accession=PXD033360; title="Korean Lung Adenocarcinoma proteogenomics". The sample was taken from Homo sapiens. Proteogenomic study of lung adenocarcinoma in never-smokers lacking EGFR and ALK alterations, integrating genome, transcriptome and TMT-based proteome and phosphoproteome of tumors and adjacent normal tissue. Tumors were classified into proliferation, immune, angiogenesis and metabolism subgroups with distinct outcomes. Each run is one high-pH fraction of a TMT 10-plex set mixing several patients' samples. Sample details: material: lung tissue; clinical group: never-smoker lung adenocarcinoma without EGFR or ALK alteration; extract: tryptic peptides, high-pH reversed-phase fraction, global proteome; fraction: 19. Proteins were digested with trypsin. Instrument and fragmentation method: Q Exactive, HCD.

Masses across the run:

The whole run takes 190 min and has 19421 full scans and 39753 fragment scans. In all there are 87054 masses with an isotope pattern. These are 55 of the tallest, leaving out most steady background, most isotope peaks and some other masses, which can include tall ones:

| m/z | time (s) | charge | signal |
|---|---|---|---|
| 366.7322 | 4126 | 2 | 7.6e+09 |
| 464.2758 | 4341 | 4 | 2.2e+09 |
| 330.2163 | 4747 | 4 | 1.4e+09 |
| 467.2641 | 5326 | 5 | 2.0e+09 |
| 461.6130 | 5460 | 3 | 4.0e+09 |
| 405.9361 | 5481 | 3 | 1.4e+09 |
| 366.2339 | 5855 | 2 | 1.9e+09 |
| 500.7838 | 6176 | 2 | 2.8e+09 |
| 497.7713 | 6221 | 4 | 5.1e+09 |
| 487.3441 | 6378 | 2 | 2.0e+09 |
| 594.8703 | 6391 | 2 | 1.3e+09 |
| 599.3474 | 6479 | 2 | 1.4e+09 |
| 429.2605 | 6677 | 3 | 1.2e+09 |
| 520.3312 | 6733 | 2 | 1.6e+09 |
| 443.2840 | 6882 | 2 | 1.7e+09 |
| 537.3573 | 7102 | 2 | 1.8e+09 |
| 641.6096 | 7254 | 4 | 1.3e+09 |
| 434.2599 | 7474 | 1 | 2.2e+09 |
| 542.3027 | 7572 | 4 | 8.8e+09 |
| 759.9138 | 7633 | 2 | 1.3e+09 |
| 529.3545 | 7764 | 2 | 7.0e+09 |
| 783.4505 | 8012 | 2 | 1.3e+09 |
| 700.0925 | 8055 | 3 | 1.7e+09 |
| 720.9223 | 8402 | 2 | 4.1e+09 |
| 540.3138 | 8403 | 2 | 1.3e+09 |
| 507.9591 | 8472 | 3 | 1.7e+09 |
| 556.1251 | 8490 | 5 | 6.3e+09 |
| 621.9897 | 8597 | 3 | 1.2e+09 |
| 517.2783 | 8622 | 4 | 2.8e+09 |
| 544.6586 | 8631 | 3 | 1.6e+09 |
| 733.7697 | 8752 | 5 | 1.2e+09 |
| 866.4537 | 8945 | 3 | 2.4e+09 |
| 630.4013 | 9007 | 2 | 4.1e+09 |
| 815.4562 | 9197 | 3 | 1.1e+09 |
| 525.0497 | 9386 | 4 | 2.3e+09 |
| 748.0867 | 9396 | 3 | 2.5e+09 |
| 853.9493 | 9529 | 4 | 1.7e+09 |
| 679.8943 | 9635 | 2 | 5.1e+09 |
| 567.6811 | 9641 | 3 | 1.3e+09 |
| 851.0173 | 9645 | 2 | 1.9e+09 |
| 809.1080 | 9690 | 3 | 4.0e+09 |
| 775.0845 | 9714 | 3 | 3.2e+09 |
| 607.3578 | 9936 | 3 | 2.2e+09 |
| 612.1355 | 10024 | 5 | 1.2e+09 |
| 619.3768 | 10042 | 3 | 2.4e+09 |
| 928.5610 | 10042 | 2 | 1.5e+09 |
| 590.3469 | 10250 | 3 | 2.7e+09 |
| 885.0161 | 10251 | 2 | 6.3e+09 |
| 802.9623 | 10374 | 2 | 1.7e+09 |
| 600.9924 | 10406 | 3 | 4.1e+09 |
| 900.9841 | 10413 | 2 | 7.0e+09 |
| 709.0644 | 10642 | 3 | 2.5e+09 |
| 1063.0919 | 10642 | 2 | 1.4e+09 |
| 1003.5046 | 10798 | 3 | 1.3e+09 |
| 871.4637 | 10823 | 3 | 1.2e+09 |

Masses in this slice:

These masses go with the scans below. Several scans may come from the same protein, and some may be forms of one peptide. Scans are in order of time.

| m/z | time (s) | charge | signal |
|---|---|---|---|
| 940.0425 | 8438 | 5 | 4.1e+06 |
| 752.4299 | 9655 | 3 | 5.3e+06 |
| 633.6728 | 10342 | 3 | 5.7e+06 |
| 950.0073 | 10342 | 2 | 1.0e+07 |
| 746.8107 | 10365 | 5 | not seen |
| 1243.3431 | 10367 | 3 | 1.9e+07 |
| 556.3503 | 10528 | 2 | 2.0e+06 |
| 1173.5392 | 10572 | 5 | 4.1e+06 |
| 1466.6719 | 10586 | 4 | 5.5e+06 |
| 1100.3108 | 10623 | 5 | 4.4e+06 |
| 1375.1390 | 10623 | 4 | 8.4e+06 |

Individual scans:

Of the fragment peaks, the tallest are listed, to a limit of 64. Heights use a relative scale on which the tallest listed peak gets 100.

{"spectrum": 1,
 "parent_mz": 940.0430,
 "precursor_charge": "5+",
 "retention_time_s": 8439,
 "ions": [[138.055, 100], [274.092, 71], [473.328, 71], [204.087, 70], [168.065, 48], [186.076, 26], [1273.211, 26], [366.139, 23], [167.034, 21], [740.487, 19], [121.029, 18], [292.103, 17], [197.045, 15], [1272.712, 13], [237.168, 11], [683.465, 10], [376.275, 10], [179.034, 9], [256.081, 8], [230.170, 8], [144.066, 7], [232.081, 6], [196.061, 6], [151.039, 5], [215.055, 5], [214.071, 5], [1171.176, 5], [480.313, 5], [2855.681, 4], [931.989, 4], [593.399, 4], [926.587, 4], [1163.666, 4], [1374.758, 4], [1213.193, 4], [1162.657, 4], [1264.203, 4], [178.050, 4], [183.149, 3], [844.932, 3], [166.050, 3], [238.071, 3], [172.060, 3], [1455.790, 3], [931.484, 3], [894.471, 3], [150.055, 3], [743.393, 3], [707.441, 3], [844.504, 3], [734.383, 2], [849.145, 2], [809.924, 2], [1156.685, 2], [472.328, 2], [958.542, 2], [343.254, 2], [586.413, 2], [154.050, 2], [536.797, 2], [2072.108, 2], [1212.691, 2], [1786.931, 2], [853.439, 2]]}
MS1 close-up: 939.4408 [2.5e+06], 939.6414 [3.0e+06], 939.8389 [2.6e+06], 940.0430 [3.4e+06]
Best match: (tmt)-LHINHNNLTESVGPLPK(tmt) with an N-glycan of about 2353 Da, composition not settled, taking the precursor as the M+2 isotope peak (0.90)
Protein: Lumican (LUM, P51884)
Labelled peaks: 138.055 is ox HexNAc fragment, 144.066 is ox HexNAc fragment, 168.065 is ox HexNAc-2H2O, 186.076 is ox HexNAc-H2O, 204.087 is ox HexNAc, 230.170 is intact tag, 237.168 is y2(2+), 343.254 is b1, 366.139 is ox HexHexNAc, 376.275 is y1, 473.328 is y2, 480.313 is b2, 536.797 is b7(2+), 586.413 is y3, 593.399 is b3, 683.465 is y4, 707.441 is b4, 740.487 is y5, 743.393 is b11-NH3(2+), 844.504 is b5, 926.587 is y7, 958.542 is b6, 1156.685 is y9, 1171.176 is Y0(2+), 1272.712 is Y1(2+), 1273.211 is Y1(2+)+i

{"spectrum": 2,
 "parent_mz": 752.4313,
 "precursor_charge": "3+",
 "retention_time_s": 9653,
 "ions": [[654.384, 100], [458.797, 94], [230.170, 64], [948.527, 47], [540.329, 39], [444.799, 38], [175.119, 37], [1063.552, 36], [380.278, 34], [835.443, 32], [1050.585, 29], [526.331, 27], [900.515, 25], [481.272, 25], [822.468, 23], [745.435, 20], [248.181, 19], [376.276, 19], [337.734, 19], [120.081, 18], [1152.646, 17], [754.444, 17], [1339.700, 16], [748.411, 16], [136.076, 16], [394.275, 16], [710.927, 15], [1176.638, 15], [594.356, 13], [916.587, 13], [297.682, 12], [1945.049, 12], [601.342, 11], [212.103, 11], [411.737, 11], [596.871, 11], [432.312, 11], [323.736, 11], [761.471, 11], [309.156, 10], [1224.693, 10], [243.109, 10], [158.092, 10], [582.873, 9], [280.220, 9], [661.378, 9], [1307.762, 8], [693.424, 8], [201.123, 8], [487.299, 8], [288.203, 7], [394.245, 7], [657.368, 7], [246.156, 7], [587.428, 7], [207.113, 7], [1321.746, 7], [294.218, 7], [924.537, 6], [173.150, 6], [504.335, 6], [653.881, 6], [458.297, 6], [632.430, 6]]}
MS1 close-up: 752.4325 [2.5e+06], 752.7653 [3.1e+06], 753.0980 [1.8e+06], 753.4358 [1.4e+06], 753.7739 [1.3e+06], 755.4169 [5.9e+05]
Best match: (tmt)-K(tmt)SLEYLDLSFNQIAR (0.99)
Protein: Lumican (LUM, P51884)
Labelled peaks: 120.081 is Imm-F, 136.076 is Imm-Y, 158.092 is y1-NH3, 175.119 is y1, 201.123 is internal-SL, 230.170 is intact tag, 243.109 is internal-NQ, 246.156 is y2, 294.218 is b1(2+), 337.734 is b2(2+), 394.275 is b3(2+), 458.797 is b4(2+), 487.299 is y4, 540.329 is b5(2+), 587.428 is b1, 596.871 is b6(2+), 601.342 is y5, 654.384 is b7(2+), 710.927 is b8(2+), 745.435 is b9-H2O(2+), 748.411 is y6, 754.444 is b9(2+), 835.443 is y7, 916.587 is b4, 948.527 is y8, 1063.552 is y9, 1176.638 is y10, 1307.762 is b7, 1339.700 is y11

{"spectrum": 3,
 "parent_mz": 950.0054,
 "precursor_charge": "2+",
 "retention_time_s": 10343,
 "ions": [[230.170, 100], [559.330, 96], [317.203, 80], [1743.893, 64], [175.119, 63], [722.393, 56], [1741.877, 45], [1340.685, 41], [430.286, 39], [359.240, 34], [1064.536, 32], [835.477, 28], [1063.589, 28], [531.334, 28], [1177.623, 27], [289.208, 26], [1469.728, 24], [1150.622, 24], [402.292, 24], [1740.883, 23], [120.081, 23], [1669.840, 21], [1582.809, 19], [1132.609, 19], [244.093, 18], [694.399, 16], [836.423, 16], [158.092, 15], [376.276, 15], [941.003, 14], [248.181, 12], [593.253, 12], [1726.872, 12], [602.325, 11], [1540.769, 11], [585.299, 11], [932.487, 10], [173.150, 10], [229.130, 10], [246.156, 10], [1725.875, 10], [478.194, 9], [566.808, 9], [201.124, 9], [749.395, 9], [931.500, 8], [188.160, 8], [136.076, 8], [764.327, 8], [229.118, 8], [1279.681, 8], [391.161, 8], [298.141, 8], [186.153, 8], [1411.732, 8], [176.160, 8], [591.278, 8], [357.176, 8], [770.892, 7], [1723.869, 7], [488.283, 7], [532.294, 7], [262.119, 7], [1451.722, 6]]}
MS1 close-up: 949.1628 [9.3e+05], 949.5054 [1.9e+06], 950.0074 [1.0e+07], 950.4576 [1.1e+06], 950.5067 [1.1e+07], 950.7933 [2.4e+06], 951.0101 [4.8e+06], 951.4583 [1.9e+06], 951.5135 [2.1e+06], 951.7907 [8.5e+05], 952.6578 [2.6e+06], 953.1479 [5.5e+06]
Best match: (tmt)-SLEYLDLSFNQ(deam)IAR (0.99)
Protein: Lumican (LUM, P51884)
Labelled peaks: 120.081 is Imm-F, 136.076 is Imm-Y, 158.092 is y1-NH3, 175.119 is y1, 201.124 is internal-LS, 229.118 is internal-LD, 229.130 is y2-NH3, 230.170 is intact tag, 244.093 is internal-NQ(deam), 246.156 is y2, 262.119 is internal-FN, 289.208 is a1, 317.203 is b1, 357.176 is internal-NQ(deam)I, 359.240 is y3, 391.161 is internal-FNQ(deam), 402.292 is a2, 430.286 is b2, 478.194 is internal-SFNQ(deam), 488.283 is y4, 531.334 is a3, 559.330 is b3, 585.299 is y5-NH3, 602.325 is y5, 694.399 is a4, 722.393 is b4, 749.395 is y6, 835.477 is b5, 836.423 is y7, 931.500 is y8-H2O, 932.487 is b6-H2O, 941.003 is parent-H2O(2+), 1063.589 is b7, 1064.536 is y9, 1132.609 is b8-H2O, 1150.622 is b8, 1177.623 is y10, 1279.681 is b9-H2O, 1340.685 is y11, 1411.732 is b10, 1451.722 is y12-H2O, 1469.728 is y12, 1540.769 is b11, 1582.809 is y13

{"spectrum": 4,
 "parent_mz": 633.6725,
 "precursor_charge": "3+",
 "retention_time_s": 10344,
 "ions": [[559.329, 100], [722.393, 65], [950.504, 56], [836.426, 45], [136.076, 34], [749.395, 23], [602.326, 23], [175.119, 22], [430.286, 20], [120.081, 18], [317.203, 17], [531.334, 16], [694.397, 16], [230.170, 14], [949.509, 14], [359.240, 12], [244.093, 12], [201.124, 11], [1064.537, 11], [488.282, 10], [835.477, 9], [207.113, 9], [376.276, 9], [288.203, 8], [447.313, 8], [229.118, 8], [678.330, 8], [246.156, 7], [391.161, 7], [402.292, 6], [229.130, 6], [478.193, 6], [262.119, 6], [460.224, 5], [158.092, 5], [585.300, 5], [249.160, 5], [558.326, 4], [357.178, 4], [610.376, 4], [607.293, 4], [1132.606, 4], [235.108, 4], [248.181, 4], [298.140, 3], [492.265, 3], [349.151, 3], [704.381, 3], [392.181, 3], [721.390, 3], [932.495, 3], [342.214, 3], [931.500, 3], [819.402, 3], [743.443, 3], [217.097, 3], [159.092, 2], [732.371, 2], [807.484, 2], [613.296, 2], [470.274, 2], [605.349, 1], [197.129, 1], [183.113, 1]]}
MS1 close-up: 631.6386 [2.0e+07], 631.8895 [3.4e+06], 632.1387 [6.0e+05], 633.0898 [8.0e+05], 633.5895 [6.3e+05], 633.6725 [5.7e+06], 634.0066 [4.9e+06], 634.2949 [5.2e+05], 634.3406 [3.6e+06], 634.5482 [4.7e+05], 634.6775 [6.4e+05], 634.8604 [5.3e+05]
The same neutral mass as scan 3, in a different charge state and at about the same time. The peaks in common include scan 3's y1, y2, y3, y4, y5, y6, y7 and y9.
Best match: (tmt)-SLEYLDLSFNQ(deam)IAR (0.98)
Protein: Lumican (LUM, P51884)
Labelled peaks: 120.081 is Imm-F, 136.076 is Imm-Y, 158.092 is y1-NH3, 175.119 is y1, 183.113 is internal-LS-H2O, 201.124 is internal-LS, 207.113 is internal-SF-CO, 217.097 is internal-SF-H2O, 229.118 is internal-LD, 229.130 is y2-NH3, 230.170 is intact tag, 235.108 is internal-SF, 244.093 is internal-NQ(deam), 246.156 is y2, 262.119 is internal-FN, 317.203 is b1, 342.214 is y3-NH3, 349.151 is internal-SFN, 357.178 is internal-NQ(deam)I, 359.240 is y3, 391.161 is internal-FNQ(deam), 392.181 is internal-YLD, 402.292 is a2, 430.286 is b2, 470.274 is y4-H2O, 478.193 is internal-SFNQ(deam), 488.282 is y4, 531.334 is a3, 559.329 is b3, 585.300 is y5-NH3, 602.326 is y5, 694.397 is a4, 704.381 is b4-H2O, 722.393 is b4, 732.371 is y6-NH3, 749.395 is y6, 807.484 is a5, 819.402 is y7-NH3, 835.477 is b5, 836.426 is y7, 931.500 is y8-H2O, 932.495 is b6-H2O, 949.509 is y8, 950.504 is b6, 1064.537 is y9, 1132.606 is b8-H2O

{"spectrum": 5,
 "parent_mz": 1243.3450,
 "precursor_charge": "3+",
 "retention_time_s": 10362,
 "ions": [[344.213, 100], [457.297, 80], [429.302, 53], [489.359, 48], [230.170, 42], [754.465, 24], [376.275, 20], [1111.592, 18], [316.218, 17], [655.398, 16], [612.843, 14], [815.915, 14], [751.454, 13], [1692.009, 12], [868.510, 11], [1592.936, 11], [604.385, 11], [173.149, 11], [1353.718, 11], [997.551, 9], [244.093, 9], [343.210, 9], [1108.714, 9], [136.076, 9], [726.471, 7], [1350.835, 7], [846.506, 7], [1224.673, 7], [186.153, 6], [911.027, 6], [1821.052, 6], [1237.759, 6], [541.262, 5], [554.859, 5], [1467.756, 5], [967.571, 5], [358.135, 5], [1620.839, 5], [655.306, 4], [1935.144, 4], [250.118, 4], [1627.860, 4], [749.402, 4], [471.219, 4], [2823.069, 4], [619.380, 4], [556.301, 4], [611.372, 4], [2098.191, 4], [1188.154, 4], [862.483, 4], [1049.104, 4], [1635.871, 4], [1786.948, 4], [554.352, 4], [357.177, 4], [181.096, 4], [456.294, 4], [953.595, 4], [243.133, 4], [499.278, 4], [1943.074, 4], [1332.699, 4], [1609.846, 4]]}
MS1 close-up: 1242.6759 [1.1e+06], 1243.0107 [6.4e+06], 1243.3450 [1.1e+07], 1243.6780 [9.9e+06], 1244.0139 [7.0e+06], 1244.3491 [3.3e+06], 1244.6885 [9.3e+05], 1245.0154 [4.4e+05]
Best match: (tmt)-NIPTVNENLENYYLEVNQLEK(tmt)FDIK(tmt) selected as M+1 (0.99)
Protein: Lumican (LUM, P51884)
Labelled peaks: 136.076 is Imm-Y, 230.170 is intact tag, 243.133 is internal-LE, 244.093 is internal-NE, 316.218 is a1, 344.213 is b1, 357.177 is internal-ENL, 358.135 is internal-NEN, 376.275 is y1, 429.302 is a2, 457.297 is b2, 471.219 is internal-NENL, 489.359 is y2, 541.262 is internal-PTVNE, 554.352 is b3, 554.859 is y5(2+), 604.385 is y3, 619.380 is y6(2+), 655.306 is internal-PTVNEN, 655.398 is b4, 726.471 is a5, 749.402 is internal-EK(tmt)FD, 751.454 is y4, 754.465 is b5, 846.506 is y10(2+), 868.510 is b6, 911.027 is y11(2+), 967.571 is y12(2+), 997.551 is b7, 1049.104 is y13(2+), 1108.714 is y5, 1111.592 is b8, 1224.673 is b9, 1237.759 is y6, 1350.835 is y7, 1353.718 is b10, 1467.756 is b11, 1592.936 is y9, 1635.871 is y23(2+), 1692.009 is y10, 1821.052 is y11

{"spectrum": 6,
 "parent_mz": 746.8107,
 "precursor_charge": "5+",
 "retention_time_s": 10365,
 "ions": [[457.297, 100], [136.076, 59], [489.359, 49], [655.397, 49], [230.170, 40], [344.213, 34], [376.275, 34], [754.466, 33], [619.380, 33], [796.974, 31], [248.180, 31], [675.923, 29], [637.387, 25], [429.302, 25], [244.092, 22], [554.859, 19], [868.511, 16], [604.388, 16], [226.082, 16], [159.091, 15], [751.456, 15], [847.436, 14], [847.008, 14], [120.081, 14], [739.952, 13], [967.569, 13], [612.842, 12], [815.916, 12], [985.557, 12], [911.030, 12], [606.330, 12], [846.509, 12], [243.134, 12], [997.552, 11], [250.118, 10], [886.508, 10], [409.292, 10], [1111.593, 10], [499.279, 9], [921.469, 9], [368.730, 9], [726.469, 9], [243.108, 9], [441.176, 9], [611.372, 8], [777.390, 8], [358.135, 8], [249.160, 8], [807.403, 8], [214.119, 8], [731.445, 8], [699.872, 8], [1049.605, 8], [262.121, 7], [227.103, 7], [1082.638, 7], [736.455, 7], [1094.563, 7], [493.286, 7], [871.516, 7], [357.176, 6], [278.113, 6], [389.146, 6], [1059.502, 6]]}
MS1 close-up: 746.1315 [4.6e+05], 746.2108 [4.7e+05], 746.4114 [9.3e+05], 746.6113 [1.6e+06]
Best match: (tmt)-NIPTVNENLENYYLEVNQLEK(tmt)FDIK(tmt) selected as M+3 (0.98)
Protein: Lumican (LUM, P51884)
Labelled peaks: 120.081 is Imm-F, 136.076 is Imm-Y, 214.119 is internal-VN, 226.082 is internal-NE-H2O, 230.170 is intact tag, 243.108 is internal-NQ, 243.134 is internal-LE, 244.092 is internal-NE, 250.118 is internal-NY-CO, 278.113 is internal-NY, 344.213 is b1, 357.176 is internal-ENL, 358.135 is internal-NEN, 376.275 is y1, 429.302 is a2, 441.176 is internal-NYY, 457.297 is b2, 489.359 is y2, 554.859 is y5(2+), 604.388 is y3, 619.380 is y6(2+), 637.387 is b4-H2O, 655.397 is b4, 675.923 is y7(2+), 726.469 is a5, 731.445 is y8-NH3(2+), 736.455 is b5-H2O, 739.952 is y8(2+), 751.456 is y4, 754.466 is b5, 796.974 is y9(2+), 846.509 is y10(2+), 847.008 is y10(2+)+i, 868.511 is b6, 911.030 is y11(2+), 967.569 is y12(2+), 997.552 is b7, 1094.563 is b8-NH3, 1111.593 is b8

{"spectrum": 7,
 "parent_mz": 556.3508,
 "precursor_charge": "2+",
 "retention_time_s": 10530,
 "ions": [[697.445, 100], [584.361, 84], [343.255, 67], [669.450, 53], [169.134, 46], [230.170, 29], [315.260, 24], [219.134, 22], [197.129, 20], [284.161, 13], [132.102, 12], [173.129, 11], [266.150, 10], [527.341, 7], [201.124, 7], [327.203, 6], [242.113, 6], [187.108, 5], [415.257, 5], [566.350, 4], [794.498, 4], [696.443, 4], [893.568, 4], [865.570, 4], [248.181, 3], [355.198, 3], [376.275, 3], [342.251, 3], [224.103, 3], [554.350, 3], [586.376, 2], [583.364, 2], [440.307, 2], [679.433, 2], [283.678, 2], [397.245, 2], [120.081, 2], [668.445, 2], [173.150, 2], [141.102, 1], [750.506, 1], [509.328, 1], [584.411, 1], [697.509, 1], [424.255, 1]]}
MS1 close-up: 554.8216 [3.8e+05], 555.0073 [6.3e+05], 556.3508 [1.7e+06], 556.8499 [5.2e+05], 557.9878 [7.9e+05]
Best match: (tmt)-LPSGLPVSL (0.99)
Protein: Lumican (LUM, P51884)
Labelled peaks: 132.102 is y1, 169.134 is internal-PV-CO, 187.108 is internal-VS, 197.129 is internal-PV, 201.124 is y2-H2O, 219.134 is y2, 224.103 is internal-PSG-H2O, 230.170 is intact tag, 242.113 is internal-PSG, 266.150 is internal-PVS-H2O, 284.161 is internal-PVS, 315.260 is a1, 343.255 is b1, 355.198 is internal-PSGL, 397.245 is y4-H2O, 415.257 is y4, 440.307 is b2, 509.328 is b3-H2O, 527.341 is b3, 566.350 is b4-H2O, 584.361 is b4, 669.450 is a5, 679.433 is b5-H2O, 697.445 is b5, 794.498 is b6, 865.570 is a7, 893.568 is b7

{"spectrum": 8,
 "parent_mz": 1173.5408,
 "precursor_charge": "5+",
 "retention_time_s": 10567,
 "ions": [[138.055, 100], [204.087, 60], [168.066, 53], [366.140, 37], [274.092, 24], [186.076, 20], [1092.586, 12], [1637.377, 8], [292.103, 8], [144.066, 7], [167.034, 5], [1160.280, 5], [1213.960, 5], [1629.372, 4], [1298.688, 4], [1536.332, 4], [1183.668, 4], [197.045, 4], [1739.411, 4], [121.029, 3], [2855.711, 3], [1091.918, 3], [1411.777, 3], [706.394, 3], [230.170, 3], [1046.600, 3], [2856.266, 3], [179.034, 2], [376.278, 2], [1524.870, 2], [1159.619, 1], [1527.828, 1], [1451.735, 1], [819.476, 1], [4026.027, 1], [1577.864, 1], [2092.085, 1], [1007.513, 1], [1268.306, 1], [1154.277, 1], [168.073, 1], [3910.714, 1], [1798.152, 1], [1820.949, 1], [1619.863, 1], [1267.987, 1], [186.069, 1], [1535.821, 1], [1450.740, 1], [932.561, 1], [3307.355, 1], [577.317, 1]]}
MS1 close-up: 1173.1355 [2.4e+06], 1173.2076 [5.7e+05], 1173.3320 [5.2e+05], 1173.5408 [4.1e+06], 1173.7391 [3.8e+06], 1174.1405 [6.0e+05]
Best match: (tmt)-AFENVTDLQWLILDHNLLENSK(tmt) with an N-glycan of about 2791 Da, composition not settled, taking the precursor as the M+2 isotope peak (0.90)
Protein: Lumican (LUM, P51884)
Labelled peaks: 138.055 is ox HexNAc fragment, 144.066 is ox HexNAc fragment, 168.066 is ox HexNAc-2H2O, 186.076 is ox HexNAc-H2O, 204.087 is ox HexNAc, 230.170 is intact tag, 366.140 is ox HexHexNAc, 376.278 is y1, 577.317 is b3, 706.394 is y4, 819.476 is y5, 932.561 is y6, 1046.600 is y7, 1091.918 is Y1(3+), 1159.619 is Y2(3+), 1183.668 is y8, 1298.688 is y9, 1411.777 is y10, 1524.870 is y11, 1535.821 is Y0(2+), 1637.377 is Y1(2+)

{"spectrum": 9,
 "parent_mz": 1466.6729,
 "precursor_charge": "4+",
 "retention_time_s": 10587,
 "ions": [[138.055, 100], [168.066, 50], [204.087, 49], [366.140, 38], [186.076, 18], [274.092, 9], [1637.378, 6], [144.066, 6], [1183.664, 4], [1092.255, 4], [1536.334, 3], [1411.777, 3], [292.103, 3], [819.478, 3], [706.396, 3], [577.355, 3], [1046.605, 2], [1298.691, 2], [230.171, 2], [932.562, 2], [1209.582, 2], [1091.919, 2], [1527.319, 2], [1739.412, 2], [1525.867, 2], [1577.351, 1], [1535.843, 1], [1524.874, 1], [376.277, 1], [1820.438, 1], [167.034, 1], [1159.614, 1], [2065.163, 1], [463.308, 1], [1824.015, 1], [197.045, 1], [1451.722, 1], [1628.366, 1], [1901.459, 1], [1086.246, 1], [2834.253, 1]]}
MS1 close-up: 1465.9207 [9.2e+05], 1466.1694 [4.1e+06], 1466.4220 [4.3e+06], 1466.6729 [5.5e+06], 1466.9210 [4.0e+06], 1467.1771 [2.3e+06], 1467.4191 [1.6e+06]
Best match: (tmt)-AFENVTDLQWLILDHNLLENSK(tmt) with an N-glycan of about 2791 Da, composition not settled, taking the precursor as the M+2 isotope peak (0.90)
Protein: Lumican (LUM, P51884)
Labelled peaks: 138.055 is ox HexNAc fragment, 144.066 is ox HexNAc fragment, 168.066 is ox HexNAc-2H2O, 186.076 is ox HexNAc-H2O, 204.087 is ox HexNAc, 230.171 is intact tag, 366.140 is ox HexHexNAc, 376.277 is y1, 463.308 is y2, 577.355 is y3, 706.396 is y4, 819.478 is y5, 932.562 is y6, 1046.605 is y7, 1091.919 is Y1(3+), 1092.255 is Y1(3+)+i, 1159.614 is Y2(3+), 1183.664 is y8, 1298.691 is y9, 1411.777 is y10, 1535.843 is Y0(2+), 1536.334 is Y0(2+)+i, 1637.378 is Y1(2+), 1824.015 is y13, 2065.163 is y15

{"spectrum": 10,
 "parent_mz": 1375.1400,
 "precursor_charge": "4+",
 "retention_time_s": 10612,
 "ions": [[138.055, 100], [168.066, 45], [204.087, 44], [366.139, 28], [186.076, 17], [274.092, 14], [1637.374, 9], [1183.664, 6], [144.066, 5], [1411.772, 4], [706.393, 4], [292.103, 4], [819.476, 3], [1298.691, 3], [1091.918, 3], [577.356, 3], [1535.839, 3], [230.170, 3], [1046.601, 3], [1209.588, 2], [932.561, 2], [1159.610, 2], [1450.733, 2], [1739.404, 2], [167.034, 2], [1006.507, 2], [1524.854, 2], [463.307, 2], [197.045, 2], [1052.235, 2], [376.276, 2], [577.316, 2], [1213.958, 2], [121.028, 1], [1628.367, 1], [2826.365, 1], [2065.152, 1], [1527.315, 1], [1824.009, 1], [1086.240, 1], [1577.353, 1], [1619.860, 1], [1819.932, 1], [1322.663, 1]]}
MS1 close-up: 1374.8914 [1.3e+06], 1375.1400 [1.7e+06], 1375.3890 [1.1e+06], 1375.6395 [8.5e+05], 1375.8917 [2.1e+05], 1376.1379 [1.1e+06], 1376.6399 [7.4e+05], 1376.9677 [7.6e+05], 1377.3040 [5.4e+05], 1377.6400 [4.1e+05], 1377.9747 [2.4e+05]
Best match: (tmt)-AFENVTDLQWLILDHNLLENSK(tmt) plus an N-glycan near 2426 Da; its composition is open, taking the precursor as the M+1 isotope peak (0.90)
Protein: Lumican (LUM, P51884)
Labelled peaks: 138.055 is ox HexNAc fragment, 144.066 is ox HexNAc fragment, 168.066 is ox HexNAc-2H2O, 186.076 is ox HexNAc-H2O, 204.087 is ox HexNAc, 230.170 is intact tag, 366.139 is ox HexHexNAc, 376.276 is y1, 463.307 is y2, 577.316 is b3, 577.356 is y3, 706.393 is y4, 819.476 is y5, 932.561 is y6, 1006.507 is b7, 1046.601 is y7, 1091.918 is Y1(3+), 1159.610 is Y2(3+), 1183.664 is y8, 1298.691 is y9, 1411.772 is y10, 1524.854 is y11, 1535.839 is Y0(2+), 1637.374 is Y1(2+), 1819.932 is Y3(2+), 1824.009 is y13, 2065.152 is y15

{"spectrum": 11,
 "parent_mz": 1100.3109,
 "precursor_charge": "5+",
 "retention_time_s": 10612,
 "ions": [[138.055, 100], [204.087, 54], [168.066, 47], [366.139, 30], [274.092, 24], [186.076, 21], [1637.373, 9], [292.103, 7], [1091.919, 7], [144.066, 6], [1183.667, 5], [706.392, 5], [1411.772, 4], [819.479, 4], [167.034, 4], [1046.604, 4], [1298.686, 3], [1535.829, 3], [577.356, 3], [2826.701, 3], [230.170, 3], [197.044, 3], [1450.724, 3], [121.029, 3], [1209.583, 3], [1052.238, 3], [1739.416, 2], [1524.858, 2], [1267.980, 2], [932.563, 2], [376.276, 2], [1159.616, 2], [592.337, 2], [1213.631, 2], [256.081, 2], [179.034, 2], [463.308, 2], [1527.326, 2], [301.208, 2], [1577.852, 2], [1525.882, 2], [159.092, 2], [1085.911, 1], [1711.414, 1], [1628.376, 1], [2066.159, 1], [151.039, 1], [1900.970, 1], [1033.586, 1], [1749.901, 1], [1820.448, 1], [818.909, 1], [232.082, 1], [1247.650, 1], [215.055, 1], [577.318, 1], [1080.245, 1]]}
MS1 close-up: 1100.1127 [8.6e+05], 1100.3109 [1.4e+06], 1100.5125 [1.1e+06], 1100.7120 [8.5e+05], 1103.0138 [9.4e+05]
Best match: (tmt)-AFENVTDLQWLILDHNLLENSK(tmt), glycosylated (about 2426 Da of glycan, composition uncertain), taking the precursor as the M+1 isotope peak (0.90)
Protein: Lumican (LUM, P51884)
Labelled peaks: 138.055 is ox HexNAc fragment, 144.066 is ox HexNAc fragment, 159.092 is Imm-W, 168.066 is ox HexNAc-2H2O, 186.076 is ox HexNAc-H2O, 204.087 is ox HexNAc, 230.170 is intact tag, 301.208 is b1, 366.139 is ox HexHexNAc, 376.276 is y1, 463.308 is y2, 577.318 is b3, 577.356 is y3, 592.337 is y8(2+), 706.392 is y4, 819.479 is y5, 932.563 is y6, 1046.604 is y7, 1091.919 is Y1(3+), 1159.616 is Y2(3+), 1183.667 is y8, 1213.631 is Y3(3+), 1247.650 is b9, 1298.686 is y9, 1411.772 is y10, 1524.858 is y11, 1535.829 is Y0(2+), 1637.373 is Y1(2+), 1900.970 is Y4(2+)

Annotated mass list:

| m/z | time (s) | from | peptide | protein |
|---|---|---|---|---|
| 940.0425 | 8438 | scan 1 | (tmt)-LHINHNNLTESVGPLPK(tmt) carrying about 2353 Da of N-glycan of unsettled composition, taking the precursor as the M+2 isotope peak | LUM |
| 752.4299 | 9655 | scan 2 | (tmt)-K(tmt)SLEYLDLSFNQIAR | LUM |
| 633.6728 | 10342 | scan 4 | (tmt)-SLEYLDLSFNQ(deam)IAR | LUM |
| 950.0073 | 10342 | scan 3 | (tmt)-SLEYLDLSFNQ(deam)IAR | LUM |
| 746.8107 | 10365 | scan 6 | (tmt)-NIPTVNENLENYYLEVNQLEK(tmt)FDIK(tmt) selected as M+3 | LUM |
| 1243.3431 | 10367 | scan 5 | (tmt)-NIPTVNENLENYYLEVNQLEK(tmt)FDIK(tmt) selected as M+1 | LUM |
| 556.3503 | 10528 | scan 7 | (tmt)-LPSGLPVSL | LUM |
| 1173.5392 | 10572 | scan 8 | (tmt)-AFENVTDLQWLILDHNLLENSK(tmt) carrying about 2791 Da of N-glycan of unsettled composition, taking the precursor as the M+2 isotope peak | LUM |
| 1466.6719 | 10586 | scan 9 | (tmt)-AFENVTDLQWLILDHNLLENSK(tmt) carrying about 2791 Da of N-glycan of unsettled composition, taking the precursor as the M+2 isotope peak | LUM |
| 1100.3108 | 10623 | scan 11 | (tmt)-AFENVTDLQWLILDHNLLENSK(tmt), glycosylated (about 2426 Da of glycan, composition uncertain), taking the precursor as the M+1 isotope peak | LUM |
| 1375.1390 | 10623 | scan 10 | (tmt)-AFENVTDLQWLILDHNLLENSK(tmt) with an N-glycan of about 2426 Da, composition not settled, taking the precursor as the M+1 isotope peak | LUM |

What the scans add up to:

- Scans 1, 2, 3, 4, 5, 6, 7, 8, 9, 10 and 11: 6 peptides of Lumican (LUM, P51884). These scans cover residues 85-106, 121-137, 184-207 and 268-292 of its 338 residues.